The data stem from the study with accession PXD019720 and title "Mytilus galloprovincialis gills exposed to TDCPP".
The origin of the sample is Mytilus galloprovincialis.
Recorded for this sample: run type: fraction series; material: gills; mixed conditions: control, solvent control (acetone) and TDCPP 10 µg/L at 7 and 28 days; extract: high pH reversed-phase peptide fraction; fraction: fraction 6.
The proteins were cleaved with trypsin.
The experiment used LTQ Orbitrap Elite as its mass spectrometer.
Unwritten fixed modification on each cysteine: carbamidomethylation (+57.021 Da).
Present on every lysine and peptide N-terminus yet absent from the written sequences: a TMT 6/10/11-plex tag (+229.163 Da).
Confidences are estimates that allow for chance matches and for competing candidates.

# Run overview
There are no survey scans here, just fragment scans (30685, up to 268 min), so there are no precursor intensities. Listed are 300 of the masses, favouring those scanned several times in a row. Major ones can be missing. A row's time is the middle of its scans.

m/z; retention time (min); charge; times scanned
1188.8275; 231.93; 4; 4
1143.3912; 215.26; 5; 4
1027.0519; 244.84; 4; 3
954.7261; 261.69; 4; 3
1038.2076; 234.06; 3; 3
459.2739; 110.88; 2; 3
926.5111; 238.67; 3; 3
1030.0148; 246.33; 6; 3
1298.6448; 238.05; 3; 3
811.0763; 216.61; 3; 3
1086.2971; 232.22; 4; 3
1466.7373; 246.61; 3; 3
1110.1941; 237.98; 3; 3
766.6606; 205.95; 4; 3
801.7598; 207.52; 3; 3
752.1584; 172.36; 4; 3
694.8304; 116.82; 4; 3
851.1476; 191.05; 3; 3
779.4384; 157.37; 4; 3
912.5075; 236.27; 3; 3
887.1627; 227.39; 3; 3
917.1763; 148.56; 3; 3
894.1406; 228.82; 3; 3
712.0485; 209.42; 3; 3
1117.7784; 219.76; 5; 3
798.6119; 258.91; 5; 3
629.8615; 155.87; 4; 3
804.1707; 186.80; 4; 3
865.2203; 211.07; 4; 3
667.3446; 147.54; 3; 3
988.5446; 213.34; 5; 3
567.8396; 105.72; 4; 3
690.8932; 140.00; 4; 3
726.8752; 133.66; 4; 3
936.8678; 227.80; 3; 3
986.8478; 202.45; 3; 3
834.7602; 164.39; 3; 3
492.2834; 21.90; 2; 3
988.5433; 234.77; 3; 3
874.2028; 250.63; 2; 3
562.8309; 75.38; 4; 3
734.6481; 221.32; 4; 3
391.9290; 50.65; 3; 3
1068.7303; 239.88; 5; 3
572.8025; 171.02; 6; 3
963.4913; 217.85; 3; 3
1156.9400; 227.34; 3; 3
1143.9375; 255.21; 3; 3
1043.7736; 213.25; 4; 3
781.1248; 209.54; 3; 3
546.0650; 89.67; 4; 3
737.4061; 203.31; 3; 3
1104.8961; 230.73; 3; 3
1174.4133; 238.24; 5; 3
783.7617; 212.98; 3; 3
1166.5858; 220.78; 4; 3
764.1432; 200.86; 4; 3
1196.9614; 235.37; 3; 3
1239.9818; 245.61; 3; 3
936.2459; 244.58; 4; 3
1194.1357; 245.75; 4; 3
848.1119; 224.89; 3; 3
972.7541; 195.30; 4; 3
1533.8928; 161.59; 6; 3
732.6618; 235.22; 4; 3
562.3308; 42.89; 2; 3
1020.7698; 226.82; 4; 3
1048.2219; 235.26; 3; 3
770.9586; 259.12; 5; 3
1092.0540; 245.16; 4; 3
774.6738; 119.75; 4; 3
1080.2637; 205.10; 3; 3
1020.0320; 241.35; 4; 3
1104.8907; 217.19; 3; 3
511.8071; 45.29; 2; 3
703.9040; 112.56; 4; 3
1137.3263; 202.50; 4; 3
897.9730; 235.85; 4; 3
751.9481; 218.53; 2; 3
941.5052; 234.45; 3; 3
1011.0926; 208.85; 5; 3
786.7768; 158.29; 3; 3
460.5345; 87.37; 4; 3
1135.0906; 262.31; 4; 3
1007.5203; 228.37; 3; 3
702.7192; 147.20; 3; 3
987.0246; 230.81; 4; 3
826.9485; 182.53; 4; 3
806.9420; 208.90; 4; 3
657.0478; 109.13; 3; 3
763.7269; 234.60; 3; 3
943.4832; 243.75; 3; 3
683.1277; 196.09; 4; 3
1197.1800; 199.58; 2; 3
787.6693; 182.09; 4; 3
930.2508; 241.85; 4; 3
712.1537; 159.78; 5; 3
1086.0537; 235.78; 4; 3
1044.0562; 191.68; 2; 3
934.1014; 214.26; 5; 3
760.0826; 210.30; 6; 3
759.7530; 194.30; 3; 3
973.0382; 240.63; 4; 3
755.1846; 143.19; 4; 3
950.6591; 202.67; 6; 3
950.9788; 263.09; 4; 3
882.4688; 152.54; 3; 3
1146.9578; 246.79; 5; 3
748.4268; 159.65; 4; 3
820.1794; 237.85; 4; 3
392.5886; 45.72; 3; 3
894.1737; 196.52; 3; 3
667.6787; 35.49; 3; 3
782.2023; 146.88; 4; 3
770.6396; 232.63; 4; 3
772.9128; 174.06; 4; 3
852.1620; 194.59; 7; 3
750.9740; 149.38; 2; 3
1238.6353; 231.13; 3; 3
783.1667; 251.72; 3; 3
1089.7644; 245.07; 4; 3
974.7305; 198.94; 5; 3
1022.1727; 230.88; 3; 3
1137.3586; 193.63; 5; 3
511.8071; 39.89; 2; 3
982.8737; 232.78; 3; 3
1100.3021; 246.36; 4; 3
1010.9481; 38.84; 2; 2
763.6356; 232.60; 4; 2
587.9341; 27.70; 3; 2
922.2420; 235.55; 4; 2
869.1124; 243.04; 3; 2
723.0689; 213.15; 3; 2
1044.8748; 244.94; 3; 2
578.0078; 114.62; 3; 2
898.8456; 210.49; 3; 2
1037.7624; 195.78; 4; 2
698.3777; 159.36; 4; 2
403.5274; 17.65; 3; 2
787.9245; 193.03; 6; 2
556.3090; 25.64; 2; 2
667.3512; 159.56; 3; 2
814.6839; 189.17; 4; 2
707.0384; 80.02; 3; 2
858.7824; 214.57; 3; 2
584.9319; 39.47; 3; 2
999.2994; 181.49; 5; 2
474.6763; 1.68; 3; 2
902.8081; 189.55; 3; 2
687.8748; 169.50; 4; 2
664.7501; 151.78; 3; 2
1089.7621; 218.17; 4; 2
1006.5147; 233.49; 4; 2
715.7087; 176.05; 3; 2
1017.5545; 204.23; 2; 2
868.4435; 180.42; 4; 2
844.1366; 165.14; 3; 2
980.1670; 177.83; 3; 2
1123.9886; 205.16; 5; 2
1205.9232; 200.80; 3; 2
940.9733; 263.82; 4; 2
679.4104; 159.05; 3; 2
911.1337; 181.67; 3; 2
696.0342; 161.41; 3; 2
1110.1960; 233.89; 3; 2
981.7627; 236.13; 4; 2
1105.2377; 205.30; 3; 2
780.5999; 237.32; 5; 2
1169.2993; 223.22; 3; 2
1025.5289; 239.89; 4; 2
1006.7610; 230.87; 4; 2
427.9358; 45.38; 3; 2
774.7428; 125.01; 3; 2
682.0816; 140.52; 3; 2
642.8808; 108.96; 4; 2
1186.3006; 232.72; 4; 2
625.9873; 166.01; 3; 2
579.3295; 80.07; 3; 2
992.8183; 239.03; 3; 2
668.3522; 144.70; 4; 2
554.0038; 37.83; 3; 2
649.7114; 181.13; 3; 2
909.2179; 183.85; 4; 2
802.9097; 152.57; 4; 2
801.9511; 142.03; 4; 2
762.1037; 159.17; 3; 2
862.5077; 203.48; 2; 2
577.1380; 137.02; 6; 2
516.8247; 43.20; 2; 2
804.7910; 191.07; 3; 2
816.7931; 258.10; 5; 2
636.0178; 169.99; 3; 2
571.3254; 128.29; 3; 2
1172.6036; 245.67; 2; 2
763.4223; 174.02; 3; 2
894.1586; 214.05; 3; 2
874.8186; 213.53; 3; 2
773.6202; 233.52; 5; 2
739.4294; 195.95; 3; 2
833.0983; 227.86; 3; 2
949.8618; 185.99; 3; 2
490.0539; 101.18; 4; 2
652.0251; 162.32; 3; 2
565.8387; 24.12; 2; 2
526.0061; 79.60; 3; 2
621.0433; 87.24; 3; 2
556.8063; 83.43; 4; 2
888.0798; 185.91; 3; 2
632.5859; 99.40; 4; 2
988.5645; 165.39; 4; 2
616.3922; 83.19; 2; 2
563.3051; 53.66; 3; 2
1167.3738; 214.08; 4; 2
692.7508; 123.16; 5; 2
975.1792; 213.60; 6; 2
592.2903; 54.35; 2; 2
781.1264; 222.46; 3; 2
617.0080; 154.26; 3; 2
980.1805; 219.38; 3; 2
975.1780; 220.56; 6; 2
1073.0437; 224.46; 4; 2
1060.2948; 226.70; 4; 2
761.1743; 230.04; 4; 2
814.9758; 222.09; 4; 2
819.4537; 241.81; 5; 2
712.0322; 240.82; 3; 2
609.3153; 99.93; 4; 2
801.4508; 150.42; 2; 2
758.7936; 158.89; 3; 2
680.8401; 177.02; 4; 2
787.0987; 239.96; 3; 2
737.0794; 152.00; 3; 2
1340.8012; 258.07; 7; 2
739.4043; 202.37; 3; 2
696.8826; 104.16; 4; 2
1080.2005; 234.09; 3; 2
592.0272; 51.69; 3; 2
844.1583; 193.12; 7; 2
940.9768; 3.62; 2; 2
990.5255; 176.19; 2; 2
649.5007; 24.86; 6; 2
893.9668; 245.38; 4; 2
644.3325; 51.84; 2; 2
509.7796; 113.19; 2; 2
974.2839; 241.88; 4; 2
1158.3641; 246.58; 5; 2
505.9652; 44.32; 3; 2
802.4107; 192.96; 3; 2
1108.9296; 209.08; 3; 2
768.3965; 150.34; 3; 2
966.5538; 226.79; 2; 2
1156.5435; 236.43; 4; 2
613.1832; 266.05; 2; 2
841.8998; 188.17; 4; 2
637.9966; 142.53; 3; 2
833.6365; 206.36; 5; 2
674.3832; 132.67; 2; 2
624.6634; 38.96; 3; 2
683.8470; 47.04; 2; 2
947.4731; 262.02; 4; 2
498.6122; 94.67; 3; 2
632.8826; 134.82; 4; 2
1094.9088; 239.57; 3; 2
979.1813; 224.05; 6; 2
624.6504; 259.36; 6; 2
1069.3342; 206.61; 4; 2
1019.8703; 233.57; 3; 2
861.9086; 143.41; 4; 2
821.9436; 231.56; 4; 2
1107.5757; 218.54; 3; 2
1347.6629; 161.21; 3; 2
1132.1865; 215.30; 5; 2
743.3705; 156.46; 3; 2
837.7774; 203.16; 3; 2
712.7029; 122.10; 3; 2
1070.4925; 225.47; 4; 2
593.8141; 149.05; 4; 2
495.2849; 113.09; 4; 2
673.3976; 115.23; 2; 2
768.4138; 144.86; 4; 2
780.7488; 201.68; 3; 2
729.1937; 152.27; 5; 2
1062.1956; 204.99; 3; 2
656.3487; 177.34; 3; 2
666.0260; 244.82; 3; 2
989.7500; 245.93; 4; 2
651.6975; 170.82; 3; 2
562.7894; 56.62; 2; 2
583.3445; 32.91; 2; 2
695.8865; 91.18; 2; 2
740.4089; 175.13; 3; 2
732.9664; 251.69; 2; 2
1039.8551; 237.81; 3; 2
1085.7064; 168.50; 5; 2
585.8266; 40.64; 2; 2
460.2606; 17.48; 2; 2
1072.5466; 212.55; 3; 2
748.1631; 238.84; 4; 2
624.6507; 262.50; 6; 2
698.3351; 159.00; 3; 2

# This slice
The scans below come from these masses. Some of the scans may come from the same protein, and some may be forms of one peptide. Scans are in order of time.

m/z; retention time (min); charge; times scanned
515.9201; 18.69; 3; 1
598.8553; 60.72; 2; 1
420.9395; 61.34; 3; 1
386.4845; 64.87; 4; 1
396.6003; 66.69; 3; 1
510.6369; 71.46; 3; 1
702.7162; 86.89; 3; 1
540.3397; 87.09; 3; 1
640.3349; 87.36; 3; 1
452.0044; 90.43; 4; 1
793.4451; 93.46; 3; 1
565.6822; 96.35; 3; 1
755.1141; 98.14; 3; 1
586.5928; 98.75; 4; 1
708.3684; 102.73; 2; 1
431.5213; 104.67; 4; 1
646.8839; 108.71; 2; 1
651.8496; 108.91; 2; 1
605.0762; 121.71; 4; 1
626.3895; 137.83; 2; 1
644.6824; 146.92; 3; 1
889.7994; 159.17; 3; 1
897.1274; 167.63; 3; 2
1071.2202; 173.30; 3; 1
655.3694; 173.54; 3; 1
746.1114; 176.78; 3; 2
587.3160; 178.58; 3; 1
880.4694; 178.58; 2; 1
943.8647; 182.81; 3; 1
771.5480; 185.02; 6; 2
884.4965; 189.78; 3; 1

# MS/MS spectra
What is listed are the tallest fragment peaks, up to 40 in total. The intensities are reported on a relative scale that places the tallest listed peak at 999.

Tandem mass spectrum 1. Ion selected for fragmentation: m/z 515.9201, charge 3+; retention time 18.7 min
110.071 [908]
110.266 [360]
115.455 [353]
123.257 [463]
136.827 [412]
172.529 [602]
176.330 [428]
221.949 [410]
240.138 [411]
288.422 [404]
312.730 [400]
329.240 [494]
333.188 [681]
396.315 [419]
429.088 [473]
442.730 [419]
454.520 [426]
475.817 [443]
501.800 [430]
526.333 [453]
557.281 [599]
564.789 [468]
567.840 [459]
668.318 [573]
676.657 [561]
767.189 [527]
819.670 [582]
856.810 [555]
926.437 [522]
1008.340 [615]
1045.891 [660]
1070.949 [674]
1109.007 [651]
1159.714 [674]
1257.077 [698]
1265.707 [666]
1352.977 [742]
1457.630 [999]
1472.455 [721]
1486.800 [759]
What it could be:
#1 VTNSDDQSHGTR (0.45)
Source protein: Integrin alpha-2 domain-containing protein (MGAL_10B032173, A0A8B6HN02), if the peptide is right
Ions assigned:
mz,ion
110.07,immonium H
329.24,b1
333.19,y3
557.28,y5
668.32,y6-NH3

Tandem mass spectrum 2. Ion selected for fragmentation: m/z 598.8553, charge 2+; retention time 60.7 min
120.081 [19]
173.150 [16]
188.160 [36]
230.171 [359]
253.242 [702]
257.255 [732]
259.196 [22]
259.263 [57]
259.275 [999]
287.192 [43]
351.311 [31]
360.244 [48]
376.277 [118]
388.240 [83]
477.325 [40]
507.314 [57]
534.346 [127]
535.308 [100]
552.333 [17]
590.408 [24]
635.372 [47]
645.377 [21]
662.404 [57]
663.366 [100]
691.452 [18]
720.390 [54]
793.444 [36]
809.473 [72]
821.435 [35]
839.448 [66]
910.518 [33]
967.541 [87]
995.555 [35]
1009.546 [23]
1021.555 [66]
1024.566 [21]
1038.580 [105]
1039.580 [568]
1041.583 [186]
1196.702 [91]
What it could be:
#1 GTFQGTK (0.99)
Source protein: Acylphosphatase (MGAL_10B006943, A0A8B6DM29)
Ions assigned:
mz,ion
120.08,immonium F
230.17,intact tag
259.20,a1
287.19,b1
360.24,a2
376.28,y1
388.24,b2
477.33,y2
507.31,a3
534.35,y3
535.31,b3
635.37,a4
645.38,y4-NH3
662.40,y4
663.37,b4
720.39,b5
793.44,a6
809.47,y5
821.44,b6
910.52,y6
1196.70,parent

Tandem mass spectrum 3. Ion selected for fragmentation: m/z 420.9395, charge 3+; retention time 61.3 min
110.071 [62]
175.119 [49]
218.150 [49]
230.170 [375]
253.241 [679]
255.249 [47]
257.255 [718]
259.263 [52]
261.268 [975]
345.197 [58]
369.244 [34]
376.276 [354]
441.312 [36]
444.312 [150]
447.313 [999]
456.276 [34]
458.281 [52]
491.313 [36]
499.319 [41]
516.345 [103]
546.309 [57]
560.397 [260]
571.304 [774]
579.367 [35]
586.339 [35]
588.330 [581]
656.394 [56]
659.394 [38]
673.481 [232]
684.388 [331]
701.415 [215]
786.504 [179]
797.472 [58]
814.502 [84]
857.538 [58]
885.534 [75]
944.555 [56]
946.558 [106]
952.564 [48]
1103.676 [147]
What it could be:
#1 RSDLIAK (0.98)
Source protein: Template-activating factor I (MGAL_10B048940, A0A8B6HGW7)
Ions assigned:
mz,ion
230.17,intact tag
376.28,y1
447.31,y2
456.28,b2-NH3
560.40,y3
571.30,b3-NH3
588.33,b3
673.48,y4
684.39,b4-NH3
701.42,b4
786.50,a5
797.47,b5-NH3
814.50,b5
857.54,a6
885.53,b6

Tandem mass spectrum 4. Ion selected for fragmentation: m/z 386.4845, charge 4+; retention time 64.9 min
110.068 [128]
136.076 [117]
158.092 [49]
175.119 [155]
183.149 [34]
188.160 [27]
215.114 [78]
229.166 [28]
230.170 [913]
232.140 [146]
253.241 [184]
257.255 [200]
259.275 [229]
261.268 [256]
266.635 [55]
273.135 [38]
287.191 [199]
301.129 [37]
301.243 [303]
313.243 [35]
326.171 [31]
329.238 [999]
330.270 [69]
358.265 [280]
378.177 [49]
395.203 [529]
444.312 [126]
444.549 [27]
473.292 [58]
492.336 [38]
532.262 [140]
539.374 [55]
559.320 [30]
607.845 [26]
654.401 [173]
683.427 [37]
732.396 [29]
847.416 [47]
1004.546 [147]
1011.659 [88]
What it could be:
#1 VPLDKHYGR (0.99)
Source protein: Transglutaminase-like domain-containing protein (MGAL_10B086807, A0A8B6H439)
Ions assigned:
mz,ion
136.08,immonium Y
158.09,y1-NH3
175.12,y1
215.11,y2-NH3
230.17,intact tag
232.14,y2
266.64,y4++
273.14,HY-CO internal
301.13,HY internal
301.24,a1
326.17,PLD internal
329.24,b1
378.18,y3-NH3
395.20,y3
473.29,DK internal
532.26,y4
539.37,b3
559.32,y7++
607.85,y8++
654.40,b4
683.43,PLDK internal
1004.55,y6
1011.66,b5

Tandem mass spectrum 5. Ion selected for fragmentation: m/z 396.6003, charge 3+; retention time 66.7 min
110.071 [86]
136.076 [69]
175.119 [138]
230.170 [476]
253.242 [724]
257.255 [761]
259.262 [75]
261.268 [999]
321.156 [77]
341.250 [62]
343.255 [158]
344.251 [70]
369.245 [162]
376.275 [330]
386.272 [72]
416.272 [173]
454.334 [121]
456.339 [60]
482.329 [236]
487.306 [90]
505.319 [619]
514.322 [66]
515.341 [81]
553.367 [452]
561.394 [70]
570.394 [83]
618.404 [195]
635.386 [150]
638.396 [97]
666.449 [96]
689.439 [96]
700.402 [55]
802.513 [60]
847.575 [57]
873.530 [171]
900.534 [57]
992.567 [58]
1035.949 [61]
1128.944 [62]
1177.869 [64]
What it could be: none found

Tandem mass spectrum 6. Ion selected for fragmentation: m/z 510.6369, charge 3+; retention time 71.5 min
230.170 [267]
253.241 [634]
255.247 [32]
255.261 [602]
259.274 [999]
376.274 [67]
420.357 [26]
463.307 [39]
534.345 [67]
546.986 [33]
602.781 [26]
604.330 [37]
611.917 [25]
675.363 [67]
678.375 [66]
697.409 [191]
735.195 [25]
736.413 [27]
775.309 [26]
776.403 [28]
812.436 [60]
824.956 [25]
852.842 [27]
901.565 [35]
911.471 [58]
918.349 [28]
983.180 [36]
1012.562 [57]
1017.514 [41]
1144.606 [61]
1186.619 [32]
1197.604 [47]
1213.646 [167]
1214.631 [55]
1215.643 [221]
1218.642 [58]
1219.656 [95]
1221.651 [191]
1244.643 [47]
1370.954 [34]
What it could be:
#1 MKDYASK (0.90)
Source protein: phenylalanine 4-monooxygenase (MGAL_10B034355, A0A8B6G0G5)
Ions assigned:
mz,ion
230.17,intact tag
376.27,y1
463.31,y2
534.35,y3
697.41,y4
812.44,y5

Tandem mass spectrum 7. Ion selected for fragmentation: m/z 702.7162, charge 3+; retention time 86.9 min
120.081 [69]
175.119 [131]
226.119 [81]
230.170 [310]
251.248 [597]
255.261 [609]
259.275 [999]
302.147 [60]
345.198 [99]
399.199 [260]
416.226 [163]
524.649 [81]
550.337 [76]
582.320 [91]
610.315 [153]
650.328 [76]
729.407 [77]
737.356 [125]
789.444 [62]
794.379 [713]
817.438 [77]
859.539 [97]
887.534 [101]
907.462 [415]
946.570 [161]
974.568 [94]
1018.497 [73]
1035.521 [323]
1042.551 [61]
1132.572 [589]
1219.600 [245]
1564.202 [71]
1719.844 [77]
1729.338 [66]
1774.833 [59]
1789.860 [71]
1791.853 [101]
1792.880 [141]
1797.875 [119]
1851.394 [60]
What it could be:
#1 DKGQSPQLGSFSPGSR (0.99)
Source protein: PH domain-containing protein (MGAL_10B044939, A0A8B6BZI0)
Ions assigned:
mz,ion
120.08,immonium F
175.12,y1
226.12,PQ internal
230.17,intact tag
302.15,y3-NH3
345.20,b1
399.20,y4-NH3
416.23,y4
650.33,y6
737.36,y7
794.38,y8
859.54,a4
887.53,b4
907.46,y9
946.57,a5
974.57,b5
1018.50,y10-NH3
1035.52,y10
1132.57,y11
1219.60,y12

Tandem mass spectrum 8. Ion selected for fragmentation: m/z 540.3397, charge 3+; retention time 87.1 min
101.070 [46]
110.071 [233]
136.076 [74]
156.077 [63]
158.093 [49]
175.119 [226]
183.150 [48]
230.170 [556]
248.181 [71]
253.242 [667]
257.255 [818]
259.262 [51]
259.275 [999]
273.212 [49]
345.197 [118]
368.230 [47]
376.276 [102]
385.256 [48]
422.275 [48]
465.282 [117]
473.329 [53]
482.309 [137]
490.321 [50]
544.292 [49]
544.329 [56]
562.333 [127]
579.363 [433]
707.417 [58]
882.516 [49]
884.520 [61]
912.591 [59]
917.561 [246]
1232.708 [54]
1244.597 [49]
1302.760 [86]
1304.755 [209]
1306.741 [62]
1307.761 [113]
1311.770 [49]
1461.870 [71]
What it could be:
#1 DKPLQPPPLR (0.99)
Source protein: Adenylate/nucleoside-diphosphate kinase (MGAL_10B006334, A0A8B6FU46)
Ions assigned:
mz,ion
101.07,immonium Q
158.09,y1-NH3
175.12,y1
230.17,intact tag
345.20,b1
368.23,y3-NH3
385.26,y3
465.28,y4-NH3
482.31,y4
562.33,y5-NH3
579.36,y5
707.42,y6
912.59,b4
917.56,y8

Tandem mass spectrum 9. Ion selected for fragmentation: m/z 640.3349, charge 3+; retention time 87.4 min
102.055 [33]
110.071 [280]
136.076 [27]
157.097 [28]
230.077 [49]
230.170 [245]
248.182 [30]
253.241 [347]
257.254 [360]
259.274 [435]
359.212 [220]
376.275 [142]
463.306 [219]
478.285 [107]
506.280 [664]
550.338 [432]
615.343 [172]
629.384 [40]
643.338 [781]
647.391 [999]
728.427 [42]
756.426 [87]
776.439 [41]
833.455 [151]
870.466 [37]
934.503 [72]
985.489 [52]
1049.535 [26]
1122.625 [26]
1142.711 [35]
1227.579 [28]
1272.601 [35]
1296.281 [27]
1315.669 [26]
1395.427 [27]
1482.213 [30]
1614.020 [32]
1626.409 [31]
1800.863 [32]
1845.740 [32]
What it could be:
#1 EFHLNDTGEPSSK (0.99)
Source protein: Template-activating factor I (MGAL_10B048940, A0A8B6HGW7)
Ions assigned:
mz,ion
102.06,immonium E
110.07,immonium H
230.08,ND internal
230.17,intact tag
359.21,b1
376.28,y1
463.31,y2
478.29,a2
506.28,b2
550.34,y3
615.34,a3
629.38,y4-H2O
643.34,b3
647.39,y4
728.43,a4
756.43,b4
776.44,y5
833.46,y6
870.47,b5
934.50,y7
985.49,b6
1049.54,y8
1272.60,b9

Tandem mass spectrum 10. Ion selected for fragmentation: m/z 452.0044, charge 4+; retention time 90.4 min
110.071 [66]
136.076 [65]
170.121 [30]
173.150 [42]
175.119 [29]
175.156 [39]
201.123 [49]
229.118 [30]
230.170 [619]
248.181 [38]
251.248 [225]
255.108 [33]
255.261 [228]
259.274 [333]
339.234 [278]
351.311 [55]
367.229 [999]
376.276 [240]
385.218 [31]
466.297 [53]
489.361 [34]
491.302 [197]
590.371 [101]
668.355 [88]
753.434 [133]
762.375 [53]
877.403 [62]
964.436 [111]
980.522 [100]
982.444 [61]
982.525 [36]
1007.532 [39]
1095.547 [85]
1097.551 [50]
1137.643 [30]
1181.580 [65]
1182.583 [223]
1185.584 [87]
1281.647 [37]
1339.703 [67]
What it could be:
#1 HVSDLDRYVDK (0.99)
Source protein: phenylalanine 4-monooxygenase (MGAL_10B034355, A0A8B6G0G5)
Ions assigned:
mz,ion
110.07,immonium H
136.08,immonium Y
201.12,DL-CO internal
229.12,DL internal
230.17,intact tag
339.23,a1
367.23,b1
376.28,y1
385.22,LDR internal
466.30,b2
491.30,y2
590.37,y3
668.36,b4
753.43,y4
1007.53,y6-NH3
1137.64,y7
1339.70,y9

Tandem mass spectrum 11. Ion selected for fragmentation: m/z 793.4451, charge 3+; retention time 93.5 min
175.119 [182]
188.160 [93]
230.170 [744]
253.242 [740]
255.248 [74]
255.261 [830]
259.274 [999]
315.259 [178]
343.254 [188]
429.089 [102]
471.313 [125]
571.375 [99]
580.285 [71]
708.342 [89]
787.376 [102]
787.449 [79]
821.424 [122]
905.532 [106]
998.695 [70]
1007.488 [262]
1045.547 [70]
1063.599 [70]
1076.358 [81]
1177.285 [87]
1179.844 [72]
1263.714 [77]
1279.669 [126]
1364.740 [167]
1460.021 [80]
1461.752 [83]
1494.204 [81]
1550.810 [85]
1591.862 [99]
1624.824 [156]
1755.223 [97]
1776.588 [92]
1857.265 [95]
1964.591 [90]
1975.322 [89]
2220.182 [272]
What it could be:
#1 IQQSTLNKGEIQYNQR (0.99)
Source protein: Cilia- and flagella-associated protein 58 central coiled coil domain-containing protein (MGAL_10B051439, A0A8B6DNA9)
Ions assigned:
mz,ion
175.12,y1
230.17,intact tag
315.26,a1
343.25,b1
471.31,b2
571.38,a3
580.29,y4
708.34,y5
787.45,b5
821.42,y6
1007.49,y8
1364.74,y9
1461.75,y10-NH3
1591.86,y11

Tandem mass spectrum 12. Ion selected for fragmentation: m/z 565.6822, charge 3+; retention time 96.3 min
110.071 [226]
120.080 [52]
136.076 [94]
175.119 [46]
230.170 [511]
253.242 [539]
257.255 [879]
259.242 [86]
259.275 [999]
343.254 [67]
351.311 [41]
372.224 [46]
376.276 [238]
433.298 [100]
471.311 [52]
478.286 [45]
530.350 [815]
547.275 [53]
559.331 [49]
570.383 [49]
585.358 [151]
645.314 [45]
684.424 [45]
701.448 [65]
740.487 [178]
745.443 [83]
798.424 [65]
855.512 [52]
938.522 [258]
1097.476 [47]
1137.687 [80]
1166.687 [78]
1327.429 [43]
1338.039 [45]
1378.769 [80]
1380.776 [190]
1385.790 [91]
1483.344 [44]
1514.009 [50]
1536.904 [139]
What it could be:
#1 IQNVRDPIPGK (0.99)
Source protein: Hemicentin (MGAL_10B014666, A0A8B6H3R2)
Ions assigned:
mz,ion
230.17,intact tag
343.25,b1
376.28,y1
433.30,y2
471.31,b2
530.35,y3
585.36,b3
684.42,b4
740.49,y5
855.51,y6
938.52,b6-NH3

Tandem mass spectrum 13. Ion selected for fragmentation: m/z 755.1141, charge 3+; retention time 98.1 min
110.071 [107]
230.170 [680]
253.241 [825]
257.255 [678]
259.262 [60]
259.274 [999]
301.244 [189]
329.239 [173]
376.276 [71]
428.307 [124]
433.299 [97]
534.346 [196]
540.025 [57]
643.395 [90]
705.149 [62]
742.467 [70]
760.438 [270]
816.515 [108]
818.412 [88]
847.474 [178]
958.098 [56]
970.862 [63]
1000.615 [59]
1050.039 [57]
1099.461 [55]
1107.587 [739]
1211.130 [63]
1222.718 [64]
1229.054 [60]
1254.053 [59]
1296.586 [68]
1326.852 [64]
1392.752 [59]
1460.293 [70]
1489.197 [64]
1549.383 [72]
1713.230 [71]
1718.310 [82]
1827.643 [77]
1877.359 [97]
What it could be:
#1 VVTNVGKPYSPETGK (0.99)
Source protein: C1q domain-containing protein (MGAL_10B086487, A0A8B6EX07)
Ions assigned:
mz,ion
230.17,intact tag
301.24,a1
329.24,b1
376.28,y1
428.31,b2
433.30,y2
534.35,y3
643.40,b4
742.47,b5
760.44,y5
847.47,y6
1107.59,y8

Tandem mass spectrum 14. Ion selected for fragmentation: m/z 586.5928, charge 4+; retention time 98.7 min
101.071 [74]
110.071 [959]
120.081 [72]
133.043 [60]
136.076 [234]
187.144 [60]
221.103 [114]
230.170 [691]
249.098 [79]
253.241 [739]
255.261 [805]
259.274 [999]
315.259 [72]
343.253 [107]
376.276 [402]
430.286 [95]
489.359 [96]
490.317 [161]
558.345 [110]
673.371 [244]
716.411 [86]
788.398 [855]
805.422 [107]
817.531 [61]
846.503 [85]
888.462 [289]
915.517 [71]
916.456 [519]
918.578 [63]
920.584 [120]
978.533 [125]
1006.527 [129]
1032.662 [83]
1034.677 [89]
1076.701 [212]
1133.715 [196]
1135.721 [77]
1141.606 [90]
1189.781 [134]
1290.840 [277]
What it could be:
#1 LSQDDQHTITELKK (0.98)
Source protein: Cilia- and flagella-associated protein 58 central coiled coil domain-containing protein (MGAL_10B051439, A0A8B6DNA9)
Ions assigned:
mz,ion
101.07,immonium Q
110.07,immonium H
230.17,intact tag
315.26,a1
343.25,b1
376.28,y1
430.29,b2
558.35,b3
673.37,b4
788.40,b5
888.46,a6
916.46,b6
1076.70,y5
1189.78,y6
1290.84,y7

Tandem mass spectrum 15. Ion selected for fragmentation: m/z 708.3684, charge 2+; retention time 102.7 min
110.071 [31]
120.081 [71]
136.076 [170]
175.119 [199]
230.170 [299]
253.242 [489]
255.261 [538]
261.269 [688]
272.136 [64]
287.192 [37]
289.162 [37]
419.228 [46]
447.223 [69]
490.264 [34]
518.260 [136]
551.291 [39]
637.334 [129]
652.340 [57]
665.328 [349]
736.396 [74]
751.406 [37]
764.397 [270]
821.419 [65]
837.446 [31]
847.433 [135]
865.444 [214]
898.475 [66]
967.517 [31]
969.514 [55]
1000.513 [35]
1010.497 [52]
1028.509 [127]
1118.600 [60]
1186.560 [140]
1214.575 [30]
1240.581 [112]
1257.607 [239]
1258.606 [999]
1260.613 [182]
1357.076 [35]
What it could be:
#1 GCAFVTYVNR (0.99)
Source protein: CUG-BP- and ETR3-like factor (MGAL_10B055590, A0A8B6HN67)
Ions assigned:
mz,ion
120.08,immonium F
136.08,immonium Y
175.12,y1
230.17,intact tag
272.14,y2-NH3
287.19,b1
289.16,y2
419.23,a2
447.22,b2
490.26,a3
518.26,b3
551.29,y4
637.33,a4
652.34,y5
665.33,b4
751.41,y6
764.40,b5
837.45,a6
847.43,b6-H2O
865.44,b6
898.48,y7
969.51,y8
1000.51,a7
1010.50,b7-H2O
1028.51,b7

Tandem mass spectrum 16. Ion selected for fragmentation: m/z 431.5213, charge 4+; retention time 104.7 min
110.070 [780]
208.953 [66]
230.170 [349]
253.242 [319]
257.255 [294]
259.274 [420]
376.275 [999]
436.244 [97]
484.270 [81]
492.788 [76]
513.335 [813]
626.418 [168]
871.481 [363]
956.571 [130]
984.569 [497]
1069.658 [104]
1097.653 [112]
What it could be:
#1 DRLQELIIHK (0.99)
Source protein: Adenylate/nucleoside-diphosphate kinase (MGAL_10B006334, A0A8B6FU46)
Ions assigned:
mz,ion
110.07,immonium H
230.17,intact tag
376.28,y1
436.24,b5++
484.27,b2-NH3
492.79,b6++
513.34,y2
626.42,y3
871.48,b5
956.57,a6
984.57,b6
1069.66,a7
1097.65,b7

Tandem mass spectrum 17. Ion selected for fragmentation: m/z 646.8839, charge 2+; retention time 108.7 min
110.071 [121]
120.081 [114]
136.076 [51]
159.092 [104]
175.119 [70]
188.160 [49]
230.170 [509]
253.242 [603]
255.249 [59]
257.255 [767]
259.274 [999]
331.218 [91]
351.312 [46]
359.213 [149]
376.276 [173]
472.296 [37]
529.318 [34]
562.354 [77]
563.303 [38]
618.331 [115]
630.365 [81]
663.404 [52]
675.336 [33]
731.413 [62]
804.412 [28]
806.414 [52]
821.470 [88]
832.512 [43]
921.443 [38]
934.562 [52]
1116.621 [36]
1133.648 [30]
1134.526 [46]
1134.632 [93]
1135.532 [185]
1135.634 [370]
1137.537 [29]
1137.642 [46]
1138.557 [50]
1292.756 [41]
What it could be:
#1 ELGTTWK (0.99)
Source protein: Ribose-5-phosphate isomerase (MGAL_10B033314, A0A8B6FAZ7)
Ions assigned:
mz,ion
159.09,immonium W
230.17,intact tag
331.22,a1
359.21,b1
376.28,y1
472.30,b2
529.32,b3
562.35,y2
630.37,b4
663.40,y3
731.41,b5
821.47,y5
934.56,y6
1292.76,parent

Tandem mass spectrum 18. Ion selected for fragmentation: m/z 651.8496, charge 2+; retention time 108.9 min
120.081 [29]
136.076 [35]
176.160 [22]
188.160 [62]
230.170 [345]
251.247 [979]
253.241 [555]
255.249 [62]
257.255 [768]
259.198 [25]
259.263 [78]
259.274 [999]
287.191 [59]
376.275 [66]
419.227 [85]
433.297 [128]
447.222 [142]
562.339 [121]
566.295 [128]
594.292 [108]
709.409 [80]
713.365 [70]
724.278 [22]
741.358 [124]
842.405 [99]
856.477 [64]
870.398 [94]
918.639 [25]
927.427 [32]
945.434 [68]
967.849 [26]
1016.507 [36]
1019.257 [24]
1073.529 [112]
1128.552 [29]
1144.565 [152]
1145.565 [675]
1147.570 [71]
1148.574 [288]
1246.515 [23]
What it could be:
#1 GCFFEGK (0.99)
Source protein: Uncharacterized protein (MGAL_10B000673, A0A8B6FIQ1)
Ions assigned:
mz,ion
120.08,immonium F
230.17,intact tag
259.20,a1
287.19,b1
376.28,y1
419.23,a2
433.30,y2
447.22,b2
562.34,y3
566.30,a3
594.29,b3
709.41,y4
713.37,a4
741.36,b4
842.41,a5
856.48,y5
870.40,b5
927.43,b6
1016.51,y6

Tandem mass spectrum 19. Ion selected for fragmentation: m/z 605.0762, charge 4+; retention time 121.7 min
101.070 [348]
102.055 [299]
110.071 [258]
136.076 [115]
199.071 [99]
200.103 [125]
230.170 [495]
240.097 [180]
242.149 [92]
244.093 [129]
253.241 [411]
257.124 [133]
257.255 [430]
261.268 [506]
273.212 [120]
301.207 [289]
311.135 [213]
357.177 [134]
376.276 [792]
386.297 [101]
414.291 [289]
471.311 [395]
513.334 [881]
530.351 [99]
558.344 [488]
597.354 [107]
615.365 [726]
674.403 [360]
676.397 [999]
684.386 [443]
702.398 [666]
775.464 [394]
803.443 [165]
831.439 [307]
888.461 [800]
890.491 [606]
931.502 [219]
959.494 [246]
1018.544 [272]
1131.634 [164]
What it could be:
#1 AIGSGSEGAQQALQDVYHK (0.99)
Source protein: Proteasome subunit alpha type (MGAL_10B062680, A0A8B6FI99)
Ions assigned:
mz,ion
101.07,immonium Q
102.06,immonium E
110.07,immonium H
136.08,immonium Y
200.10,AQ internal
230.17,intact tag
242.15,LQ internal
244.09,QD internal
257.12,QQ internal
273.21,a1
301.21,b1
357.18,LQD internal
376.28,y1
386.30,a2
414.29,b2
471.31,b3
513.33,y2
530.35,a4
558.34,b4
597.35,b5-H2O
615.37,b5
674.40,a6
676.40,y3
684.39,b6-H2O
702.40,b6
775.46,y4
803.44,a7
831.44,b7
888.46,b8
890.49,y5
931.50,a9
959.49,b9
1018.54,y6
1131.63,y7

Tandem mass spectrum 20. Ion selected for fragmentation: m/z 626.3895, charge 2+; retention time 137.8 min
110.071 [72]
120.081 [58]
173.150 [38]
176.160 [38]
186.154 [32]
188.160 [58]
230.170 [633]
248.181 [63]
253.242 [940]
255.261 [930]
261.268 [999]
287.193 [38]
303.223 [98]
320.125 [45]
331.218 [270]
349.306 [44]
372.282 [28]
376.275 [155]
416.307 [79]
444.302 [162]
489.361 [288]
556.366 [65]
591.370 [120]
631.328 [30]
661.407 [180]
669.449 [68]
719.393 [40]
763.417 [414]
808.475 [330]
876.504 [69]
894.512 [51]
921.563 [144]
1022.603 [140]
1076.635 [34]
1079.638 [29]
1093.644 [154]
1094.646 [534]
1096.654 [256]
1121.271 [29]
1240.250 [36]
What it could be:
#1 TIFGDLK (0.95)
Source protein: EGF-like domain-containing protein (MGAL_10B065534, A0A8B6FFI7)
Ions assigned:
mz,ion
120.08,immonium F
230.17,intact tag
303.22,a1
320.13,FGD internal
331.22,b1
376.28,y1
416.31,a2
444.30,b2
489.36,y2
591.37,b3
661.41,y4
763.42,b5
808.48,y5
876.50,b6
921.56,y6

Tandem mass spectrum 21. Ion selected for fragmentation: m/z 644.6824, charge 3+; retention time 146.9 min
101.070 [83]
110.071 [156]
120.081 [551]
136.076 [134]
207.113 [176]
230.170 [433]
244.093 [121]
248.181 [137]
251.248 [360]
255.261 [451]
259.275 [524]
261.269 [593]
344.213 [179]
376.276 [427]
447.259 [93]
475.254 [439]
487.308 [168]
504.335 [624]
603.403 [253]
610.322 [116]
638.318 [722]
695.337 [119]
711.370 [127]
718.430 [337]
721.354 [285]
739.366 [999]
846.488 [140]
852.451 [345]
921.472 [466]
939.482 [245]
What it could be:
#1 NMYTISFQDVQK (0.99)
Source protein: Transglutaminase-like domain-containing protein (MGAL_10B086807, A0A8B6H439)
Ions assigned:
mz,ion
101.07,immonium Q
120.08,immonium F
136.08,immonium Y
230.17,intact tag
244.09,QD internal
344.21,b1
376.28,y1
447.26,a2
475.25,b2
487.31,y2-NH3
504.34,y2
603.40,y3
610.32,a3
638.32,b3
711.37,a4
718.43,y4
721.35,b4-H2O
739.37,b4
846.49,y5
852.45,b5
921.47,b6-H2O
939.48,b6

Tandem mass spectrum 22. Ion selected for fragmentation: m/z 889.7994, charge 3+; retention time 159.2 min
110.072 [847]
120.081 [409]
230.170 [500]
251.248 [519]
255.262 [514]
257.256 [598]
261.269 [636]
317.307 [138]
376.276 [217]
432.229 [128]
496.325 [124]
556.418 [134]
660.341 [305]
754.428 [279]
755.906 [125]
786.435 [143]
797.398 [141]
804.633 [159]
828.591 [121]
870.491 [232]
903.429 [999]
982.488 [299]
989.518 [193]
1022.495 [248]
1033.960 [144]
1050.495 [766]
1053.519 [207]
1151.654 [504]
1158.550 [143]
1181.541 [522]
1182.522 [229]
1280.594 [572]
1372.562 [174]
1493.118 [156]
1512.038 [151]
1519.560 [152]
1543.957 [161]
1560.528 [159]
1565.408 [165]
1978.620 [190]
What it could be:
#1 SDLDNEFMVVHNGIITNYK (0.99)
Source protein: glutamine--fructose-6-phosphate transaminase (isomerizing) (MGAL_10B057027, A0A8B6ETS8)
Ions assigned:
mz,ion
110.07,immonium H
120.08,immonium F
230.17,intact tag
376.28,y1
432.23,b2
660.34,b4
754.43,y4
903.43,b6
1022.50,a7
1050.50,b7
1053.52,y16-NH3++
1151.65,y8
1181.54,b8
1280.59,b9

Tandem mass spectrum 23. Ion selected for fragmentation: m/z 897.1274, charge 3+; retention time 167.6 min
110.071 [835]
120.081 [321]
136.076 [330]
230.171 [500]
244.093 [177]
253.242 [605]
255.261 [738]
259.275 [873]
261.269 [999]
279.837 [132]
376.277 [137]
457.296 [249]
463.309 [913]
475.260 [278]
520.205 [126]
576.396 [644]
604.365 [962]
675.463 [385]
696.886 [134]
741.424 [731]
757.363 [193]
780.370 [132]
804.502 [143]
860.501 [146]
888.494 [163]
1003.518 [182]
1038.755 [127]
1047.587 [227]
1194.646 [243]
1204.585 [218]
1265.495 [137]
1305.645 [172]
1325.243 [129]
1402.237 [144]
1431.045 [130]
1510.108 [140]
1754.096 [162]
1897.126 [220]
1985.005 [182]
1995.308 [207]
What it could be:
#1 INFHFDSNQYFENEVISK (0.99)
Source protein: Template-activating factor I (MGAL_10B048940, A0A8B6HGW7)
Ions assigned:
mz,ion
110.07,immonium H
120.08,immonium F
136.08,immonium Y
230.17,intact tag
244.09,EN internal
376.28,y1
457.30,b2
463.31,y2
520.21,FENE internal
576.40,y3
604.37,b3
675.46,y4
741.42,b4
804.50,y5
860.50,a5
888.49,b5
1003.52,b6
1047.59,y7
1194.65,y8
1204.59,b8

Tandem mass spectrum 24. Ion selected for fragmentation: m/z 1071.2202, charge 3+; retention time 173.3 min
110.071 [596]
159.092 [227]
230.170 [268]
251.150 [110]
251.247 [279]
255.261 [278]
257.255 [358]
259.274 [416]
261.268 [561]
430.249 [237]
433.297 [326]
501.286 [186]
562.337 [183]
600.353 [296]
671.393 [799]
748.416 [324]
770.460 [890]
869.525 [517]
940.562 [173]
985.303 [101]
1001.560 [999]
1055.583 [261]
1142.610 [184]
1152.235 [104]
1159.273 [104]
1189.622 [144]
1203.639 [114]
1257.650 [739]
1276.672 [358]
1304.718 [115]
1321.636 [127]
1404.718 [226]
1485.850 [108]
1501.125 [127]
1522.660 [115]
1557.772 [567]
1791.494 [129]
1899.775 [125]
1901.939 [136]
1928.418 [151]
What it could be:
#1 AEAVAVVADSDWNHLQSSTPGVWEGK (0.99)
Source protein: Transglutaminase-like domain-containing protein (MGAL_10B086807, A0A8B6H439)
Ions assigned:
mz,ion
110.07,immonium H
159.09,immonium W
230.17,intact tag
251.15,HL internal
430.25,b2
433.30,y2
501.29,b3
562.34,y3
600.35,b4
671.39,b5
748.42,y4
770.46,b6
869.53,b7
940.56,b8
1001.56,y7
1055.58,b9
1142.61,b10
1257.65,b11
1276.67,y10
1404.72,y11
1557.77,b13

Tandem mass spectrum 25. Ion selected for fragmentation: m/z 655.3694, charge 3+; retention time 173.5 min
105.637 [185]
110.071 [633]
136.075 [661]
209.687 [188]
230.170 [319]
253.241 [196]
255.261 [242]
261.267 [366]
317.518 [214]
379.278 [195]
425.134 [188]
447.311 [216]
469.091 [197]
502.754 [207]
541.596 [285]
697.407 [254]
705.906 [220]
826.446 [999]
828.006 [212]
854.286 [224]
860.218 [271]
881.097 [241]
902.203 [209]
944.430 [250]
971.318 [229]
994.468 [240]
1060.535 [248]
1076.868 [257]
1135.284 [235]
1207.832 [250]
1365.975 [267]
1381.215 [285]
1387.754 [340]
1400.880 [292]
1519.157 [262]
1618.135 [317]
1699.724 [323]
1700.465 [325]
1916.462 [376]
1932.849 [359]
What it could be:
#1 LPEAGEYALNVMAK (0.90)
Source protein: KY-like immunoglobulin-like domain-containing protein (MGAL_10B000226, A0A8B6E6F7)
Ions assigned:
mz,ion
136.08,immonium Y
230.17,intact tag
447.31,y2
697.41,b5
826.45,b6
1060.54,b8

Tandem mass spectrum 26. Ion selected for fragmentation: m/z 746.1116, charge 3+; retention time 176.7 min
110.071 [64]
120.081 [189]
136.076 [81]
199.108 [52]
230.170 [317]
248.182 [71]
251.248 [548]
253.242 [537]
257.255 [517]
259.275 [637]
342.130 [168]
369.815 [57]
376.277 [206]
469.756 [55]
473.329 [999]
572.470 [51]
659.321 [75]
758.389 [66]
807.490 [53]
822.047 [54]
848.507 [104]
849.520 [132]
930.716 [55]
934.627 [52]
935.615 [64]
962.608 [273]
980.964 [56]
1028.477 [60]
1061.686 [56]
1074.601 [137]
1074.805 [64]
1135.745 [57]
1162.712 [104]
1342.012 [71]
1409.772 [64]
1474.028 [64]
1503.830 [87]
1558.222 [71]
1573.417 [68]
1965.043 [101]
What it could be:
#1 DKFLVTPEDFLPK (0.99)
Source protein: Adenylate/nucleoside-diphosphate kinase (MGAL_10B006334, A0A8B6FU46)
Ions assigned:
mz,ion
120.08,immonium F
230.17,intact tag
342.13,PED internal
376.28,y1
473.33,y2
848.51,y5
849.52,b3
962.61,b4
1061.69,b5
1074.60,y7
1162.71,b6
1503.83,b9

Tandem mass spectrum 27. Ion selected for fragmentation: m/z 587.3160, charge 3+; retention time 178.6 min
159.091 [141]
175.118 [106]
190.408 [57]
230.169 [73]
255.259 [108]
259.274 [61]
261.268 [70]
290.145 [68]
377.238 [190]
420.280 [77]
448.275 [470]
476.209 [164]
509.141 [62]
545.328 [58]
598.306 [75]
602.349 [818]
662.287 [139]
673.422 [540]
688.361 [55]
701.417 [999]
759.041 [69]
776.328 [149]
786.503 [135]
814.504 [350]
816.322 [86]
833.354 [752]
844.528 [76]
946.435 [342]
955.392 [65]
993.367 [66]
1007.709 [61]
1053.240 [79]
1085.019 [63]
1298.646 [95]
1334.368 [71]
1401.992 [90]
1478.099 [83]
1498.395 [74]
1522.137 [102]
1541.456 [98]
What it could be:
#1 FAPGVLIGNWGEDR (0.99)
Source protein: Uncharacterized protein (MGAL_10B021315, A0A8B6DQ74)
Ions assigned:
mz,ion
159.09,immonium W
175.12,y1
230.17,intact tag
290.15,y2
377.24,b1
420.28,a2
448.28,b2
476.21,y4
545.33,b3
602.35,b4
662.29,y5
673.42,a5
701.42,b5
776.33,y6
786.50,a6
814.50,b6
816.32,y7-NH3
833.35,y7
946.44,y8

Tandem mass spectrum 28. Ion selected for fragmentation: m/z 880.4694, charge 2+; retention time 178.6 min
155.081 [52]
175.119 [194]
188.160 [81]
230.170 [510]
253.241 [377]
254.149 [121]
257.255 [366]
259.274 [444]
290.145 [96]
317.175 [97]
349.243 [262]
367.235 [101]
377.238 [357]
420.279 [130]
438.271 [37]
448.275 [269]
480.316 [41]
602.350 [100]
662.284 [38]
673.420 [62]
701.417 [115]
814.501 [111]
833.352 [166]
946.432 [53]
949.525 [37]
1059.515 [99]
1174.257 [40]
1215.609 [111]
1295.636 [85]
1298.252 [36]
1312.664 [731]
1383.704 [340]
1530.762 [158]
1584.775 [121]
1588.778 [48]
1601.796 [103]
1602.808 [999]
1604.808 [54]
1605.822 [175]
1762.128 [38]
Same neutral mass as scan 27, at another charge and at about the same time. Recurring here: scan 27's b4, b5, b6, y1, y2, y5, y7 and y8.
What it could be:
#1 FAPGVLIGNWGEDR (0.99)
Source protein: Uncharacterized protein (MGAL_10B021315, A0A8B6DQ74)
Ions assigned:
mz,ion
155.08,PG internal
175.12,y1
230.17,intact tag
254.15,PGV internal
290.15,y2
349.24,a1
367.24,PGVL internal
377.24,b1
420.28,a2
448.28,b2
480.32,PGVLI internal
602.35,b4
662.28,y5
673.42,a5
701.42,b5
814.50,b6
833.35,y7
946.43,y8
1059.52,y9
1215.61,y11
1295.64,y12-NH3
1312.66,y12
1383.70,y13

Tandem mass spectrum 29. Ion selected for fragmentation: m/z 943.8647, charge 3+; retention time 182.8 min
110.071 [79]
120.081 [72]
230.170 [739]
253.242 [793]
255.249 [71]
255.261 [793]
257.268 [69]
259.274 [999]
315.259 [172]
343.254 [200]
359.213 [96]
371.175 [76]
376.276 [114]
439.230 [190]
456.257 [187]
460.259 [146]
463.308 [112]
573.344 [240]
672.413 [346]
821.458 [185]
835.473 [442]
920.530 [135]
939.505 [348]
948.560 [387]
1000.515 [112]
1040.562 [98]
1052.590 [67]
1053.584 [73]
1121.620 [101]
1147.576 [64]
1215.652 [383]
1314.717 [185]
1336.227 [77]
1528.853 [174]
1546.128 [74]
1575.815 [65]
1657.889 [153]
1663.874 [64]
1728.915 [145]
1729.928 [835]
What it could be:
#1 IVSYEVVSKEDLLQMEMK isolated at M+1 (0.70)
Source protein: KY-like immunoglobulin-like domain-containing protein (MGAL_10B000226, A0A8B6E6F7), if the peptide is right
Ions assigned:
mz,ion
230.17,intact tag
315.26,a1
343.25,b1
376.28,y1
439.23,y5-H2O++
821.46,b5
920.53,b6
1121.62,y7

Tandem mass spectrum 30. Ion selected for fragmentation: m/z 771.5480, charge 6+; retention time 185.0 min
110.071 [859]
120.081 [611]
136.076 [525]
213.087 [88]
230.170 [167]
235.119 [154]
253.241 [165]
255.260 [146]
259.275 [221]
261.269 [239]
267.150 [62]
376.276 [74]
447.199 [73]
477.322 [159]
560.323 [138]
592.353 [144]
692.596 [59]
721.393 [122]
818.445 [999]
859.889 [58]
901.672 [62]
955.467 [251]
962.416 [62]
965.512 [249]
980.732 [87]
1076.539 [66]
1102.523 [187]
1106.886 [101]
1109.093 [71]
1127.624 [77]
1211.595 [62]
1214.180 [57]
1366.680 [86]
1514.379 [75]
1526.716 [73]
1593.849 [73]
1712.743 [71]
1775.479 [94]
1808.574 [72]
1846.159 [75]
What it could be:
#1 QTTHEEFHYQLDEYFFLPDPHQLIYTHFPEDTK (0.90)
Source protein: Transglutaminase-like domain-containing protein (MGAL_10B086807, A0A8B6H439)
Ions assigned:
mz,ion
110.07,immonium H
120.08,immonium F
136.08,immonium Y
213.09,PD internal
230.17,intact tag
235.12,PH internal
376.28,y1
447.20,PDPH internal
477.32,y2
560.32,b3
592.35,y3
721.39,y4
818.45,y5
955.47,b6
965.51,y6
1366.68,y9

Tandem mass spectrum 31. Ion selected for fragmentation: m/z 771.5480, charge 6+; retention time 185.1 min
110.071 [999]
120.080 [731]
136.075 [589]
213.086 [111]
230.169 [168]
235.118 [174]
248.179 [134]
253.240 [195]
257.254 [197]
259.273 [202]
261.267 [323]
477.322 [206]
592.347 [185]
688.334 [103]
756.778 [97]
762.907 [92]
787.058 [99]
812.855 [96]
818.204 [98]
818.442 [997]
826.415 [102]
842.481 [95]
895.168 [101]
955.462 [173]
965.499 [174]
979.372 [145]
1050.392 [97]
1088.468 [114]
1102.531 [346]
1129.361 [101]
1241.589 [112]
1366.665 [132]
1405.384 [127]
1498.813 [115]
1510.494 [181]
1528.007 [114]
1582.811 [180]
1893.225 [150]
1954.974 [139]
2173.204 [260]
The same precursor as scan 30 and at about the same time. The peaks in common include that scan's b6, y2, y3, y5, y6 and y9.
What it could be:
#1 QTTHEEFHYQLDEYFFLPDPHQLIYTHFPEDTK (0.90)
Source protein: Transglutaminase-like domain-containing protein (MGAL_10B086807, A0A8B6H439)
Ions assigned:
mz,ion
110.07,immonium H
120.08,immonium F
136.08,immonium Y
213.09,PD internal
230.17,intact tag
235.12,PH internal
477.32,y2
592.35,y3
688.33,PDPHQL internal
818.44,y5
826.42,b5
955.46,b6
965.50,y6
1102.53,b7
1366.67,y9

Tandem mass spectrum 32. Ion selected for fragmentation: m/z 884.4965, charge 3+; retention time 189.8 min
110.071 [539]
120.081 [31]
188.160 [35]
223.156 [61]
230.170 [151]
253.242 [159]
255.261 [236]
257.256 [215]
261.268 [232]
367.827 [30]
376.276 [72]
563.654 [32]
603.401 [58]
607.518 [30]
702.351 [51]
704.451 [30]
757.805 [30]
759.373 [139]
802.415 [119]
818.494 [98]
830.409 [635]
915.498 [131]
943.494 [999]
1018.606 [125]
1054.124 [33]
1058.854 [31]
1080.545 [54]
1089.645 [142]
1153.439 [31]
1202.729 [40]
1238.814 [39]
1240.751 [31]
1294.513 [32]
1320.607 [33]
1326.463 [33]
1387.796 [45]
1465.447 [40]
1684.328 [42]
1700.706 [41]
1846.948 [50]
What it could be:
#1 LEDDGAIHIANALASLNTNLK (0.99)
Source protein: Leucine-rich repeat-containing protein 34 (MGAL_10B070641, A0A8B6E320)
Ions assigned:
mz,ion
110.07,immonium H
230.17,intact tag
376.28,y1
603.40,y3
702.35,b4
704.45,y4
759.37,b5
802.42,a6
818.49,y5
830.41,b6
915.50,a7
943.49,b7
1018.61,y7
1080.55,b8
1089.65,y8
1202.73,y9

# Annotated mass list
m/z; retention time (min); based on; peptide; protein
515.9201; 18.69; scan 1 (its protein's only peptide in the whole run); VTNSDDQSHGTR (only a guess); Integrin alpha-2 domain-containing protein (A0A8B6HN02), if the peptide is right (rests on one peptide)
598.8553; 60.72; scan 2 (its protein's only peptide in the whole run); GTFQGTK; Acylphosphatase (A0A8B6DM29) (rests on one peptide)
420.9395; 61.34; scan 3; RSDLIAK; Template-activating factor I (A0A8B6HGW7)
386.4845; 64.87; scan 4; VPLDKHYGR; Transglutaminase-like domain-containing protein (A0A8B6H439)
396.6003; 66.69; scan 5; unknown; -
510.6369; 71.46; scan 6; MKDYASK; phenylalanine 4-monooxygenase (A0A8B6G0G5)
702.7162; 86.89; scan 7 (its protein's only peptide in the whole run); DKGQSPQLGSFSPGSR; PH domain-containing protein (A0A8B6BZI0) (rests on one peptide)
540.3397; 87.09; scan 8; DKPLQPPPLR; Adenylate/nucleoside-diphosphate kinase (A0A8B6FU46)
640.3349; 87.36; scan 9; EFHLNDTGEPSSK; Template-activating factor I (A0A8B6HGW7)
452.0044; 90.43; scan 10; HVSDLDRYVDK; phenylalanine 4-monooxygenase (A0A8B6G0G5)
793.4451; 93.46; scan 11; IQQSTLNKGEIQYNQR; Cilia- and flagella-associated protein 58 central coiled coil domain-containing protein (A0A8B6DNA9)
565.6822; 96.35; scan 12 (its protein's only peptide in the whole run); IQNVRDPIPGK; Hemicentin (A0A8B6H3R2) (rests on one peptide)
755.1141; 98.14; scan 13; VVTNVGKPYSPETGK; C1q domain-containing protein (A0A8B6EX07)
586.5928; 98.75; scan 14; LSQDDQHTITELKK; Cilia- and flagella-associated protein 58 central coiled coil domain-containing protein (A0A8B6DNA9)
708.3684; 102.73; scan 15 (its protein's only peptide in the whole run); GCAFVTYVNR; CUG-BP- and ETR3-like factor (A0A8B6HN67) (rests on one peptide)
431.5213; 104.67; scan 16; DRLQELIIHK; Adenylate/nucleoside-diphosphate kinase (A0A8B6FU46)
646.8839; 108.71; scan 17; ELGTTWK; Ribose-5-phosphate isomerase (A0A8B6FAZ7)
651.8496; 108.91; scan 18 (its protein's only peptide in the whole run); GCFFEGK; Uncharacterized protein (A0A8B6FIQ1) (rests on one peptide)
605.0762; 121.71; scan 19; AIGSGSEGAQQALQDVYHK; Proteasome subunit alpha type (A0A8B6FI99)
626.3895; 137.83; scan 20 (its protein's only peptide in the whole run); TIFGDLK; EGF-like domain-containing protein (A0A8B6FFI7) (rests on one peptide)
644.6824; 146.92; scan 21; NMYTISFQDVQK; Transglutaminase-like domain-containing protein (A0A8B6H439)
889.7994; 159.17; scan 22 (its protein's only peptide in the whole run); SDLDNEFMVVHNGIITNYK; glutamine--fructose-6-phosphate transaminase (isomerizing) (A0A8B6ETS8) (rests on one peptide)
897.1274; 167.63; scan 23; INFHFDSNQYFENEVISK; Template-activating factor I (A0A8B6HGW7)
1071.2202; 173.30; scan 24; AEAVAVVADSDWNHLQSSTPGVWEGK; Transglutaminase-like domain-containing protein (A0A8B6H439)
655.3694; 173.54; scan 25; LPEAGEYALNVMAK; KY-like immunoglobulin-like domain-containing protein (A0A8B6E6F7)
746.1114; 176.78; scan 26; DKFLVTPEDFLPK; Adenylate/nucleoside-diphosphate kinase (A0A8B6FU46)
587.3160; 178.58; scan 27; FAPGVLIGNWGEDR; Uncharacterized protein (A0A8B6DQ74)
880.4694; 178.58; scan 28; FAPGVLIGNWGEDR; Uncharacterized protein (A0A8B6DQ74)
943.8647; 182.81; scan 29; IVSYEVVSKEDLLQMEMK isolated at M+1 (uncertain); KY-like immunoglobulin-like domain-containing protein (A0A8B6E6F7), if the peptide is right
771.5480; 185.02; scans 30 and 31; QTTHEEFHYQLDEYFFLPDPHQLIYTHFPEDTK; Transglutaminase-like domain-containing protein (A0A8B6H439)
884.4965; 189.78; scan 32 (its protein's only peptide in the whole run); LEDDGAIHIANALASLNTNLK; Leucine-rich repeat-containing protein 34 (A0A8B6E320) (rests on one peptide)

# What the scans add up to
- Scans 3, 9 and 23: 3 peptides of Template-activating factor I (MGAL_10B048940, A0A8B6HGW7). These scans cover residues 93-99 and 146-176 of its 292 residues.
- Scans 4, 21, 24, 30 and 31: 4 peptides of Transglutaminase-like domain-containing protein (MGAL_10B086807, A0A8B6H439). These scans cover residues 88-99, 794-826 and 1247-1281 of its 1306 residues.
- Scans 6 and 10: 2 peptides of phenylalanine 4-monooxygenase (MGAL_10B034355, A0A8B6G0G5). These scans cover residues 96-106 and 371-377 of its 428 residues.
- Scans 8, 16 and 26: 3 peptides of Adenylate/nucleoside-diphosphate kinase (MGAL_10B006334, A0A8B6FU46). These scans cover residues 412-434 and 465-474 of its 1372 residues.
- Scans 11 and 14: 2 peptides of Cilia- and flagella-associated protein 58 central coiled coil domain-containing protein (MGAL_10B051439, A0A8B6DNA9). These scans cover residues 85-98 and 634-649 of its 876 residues.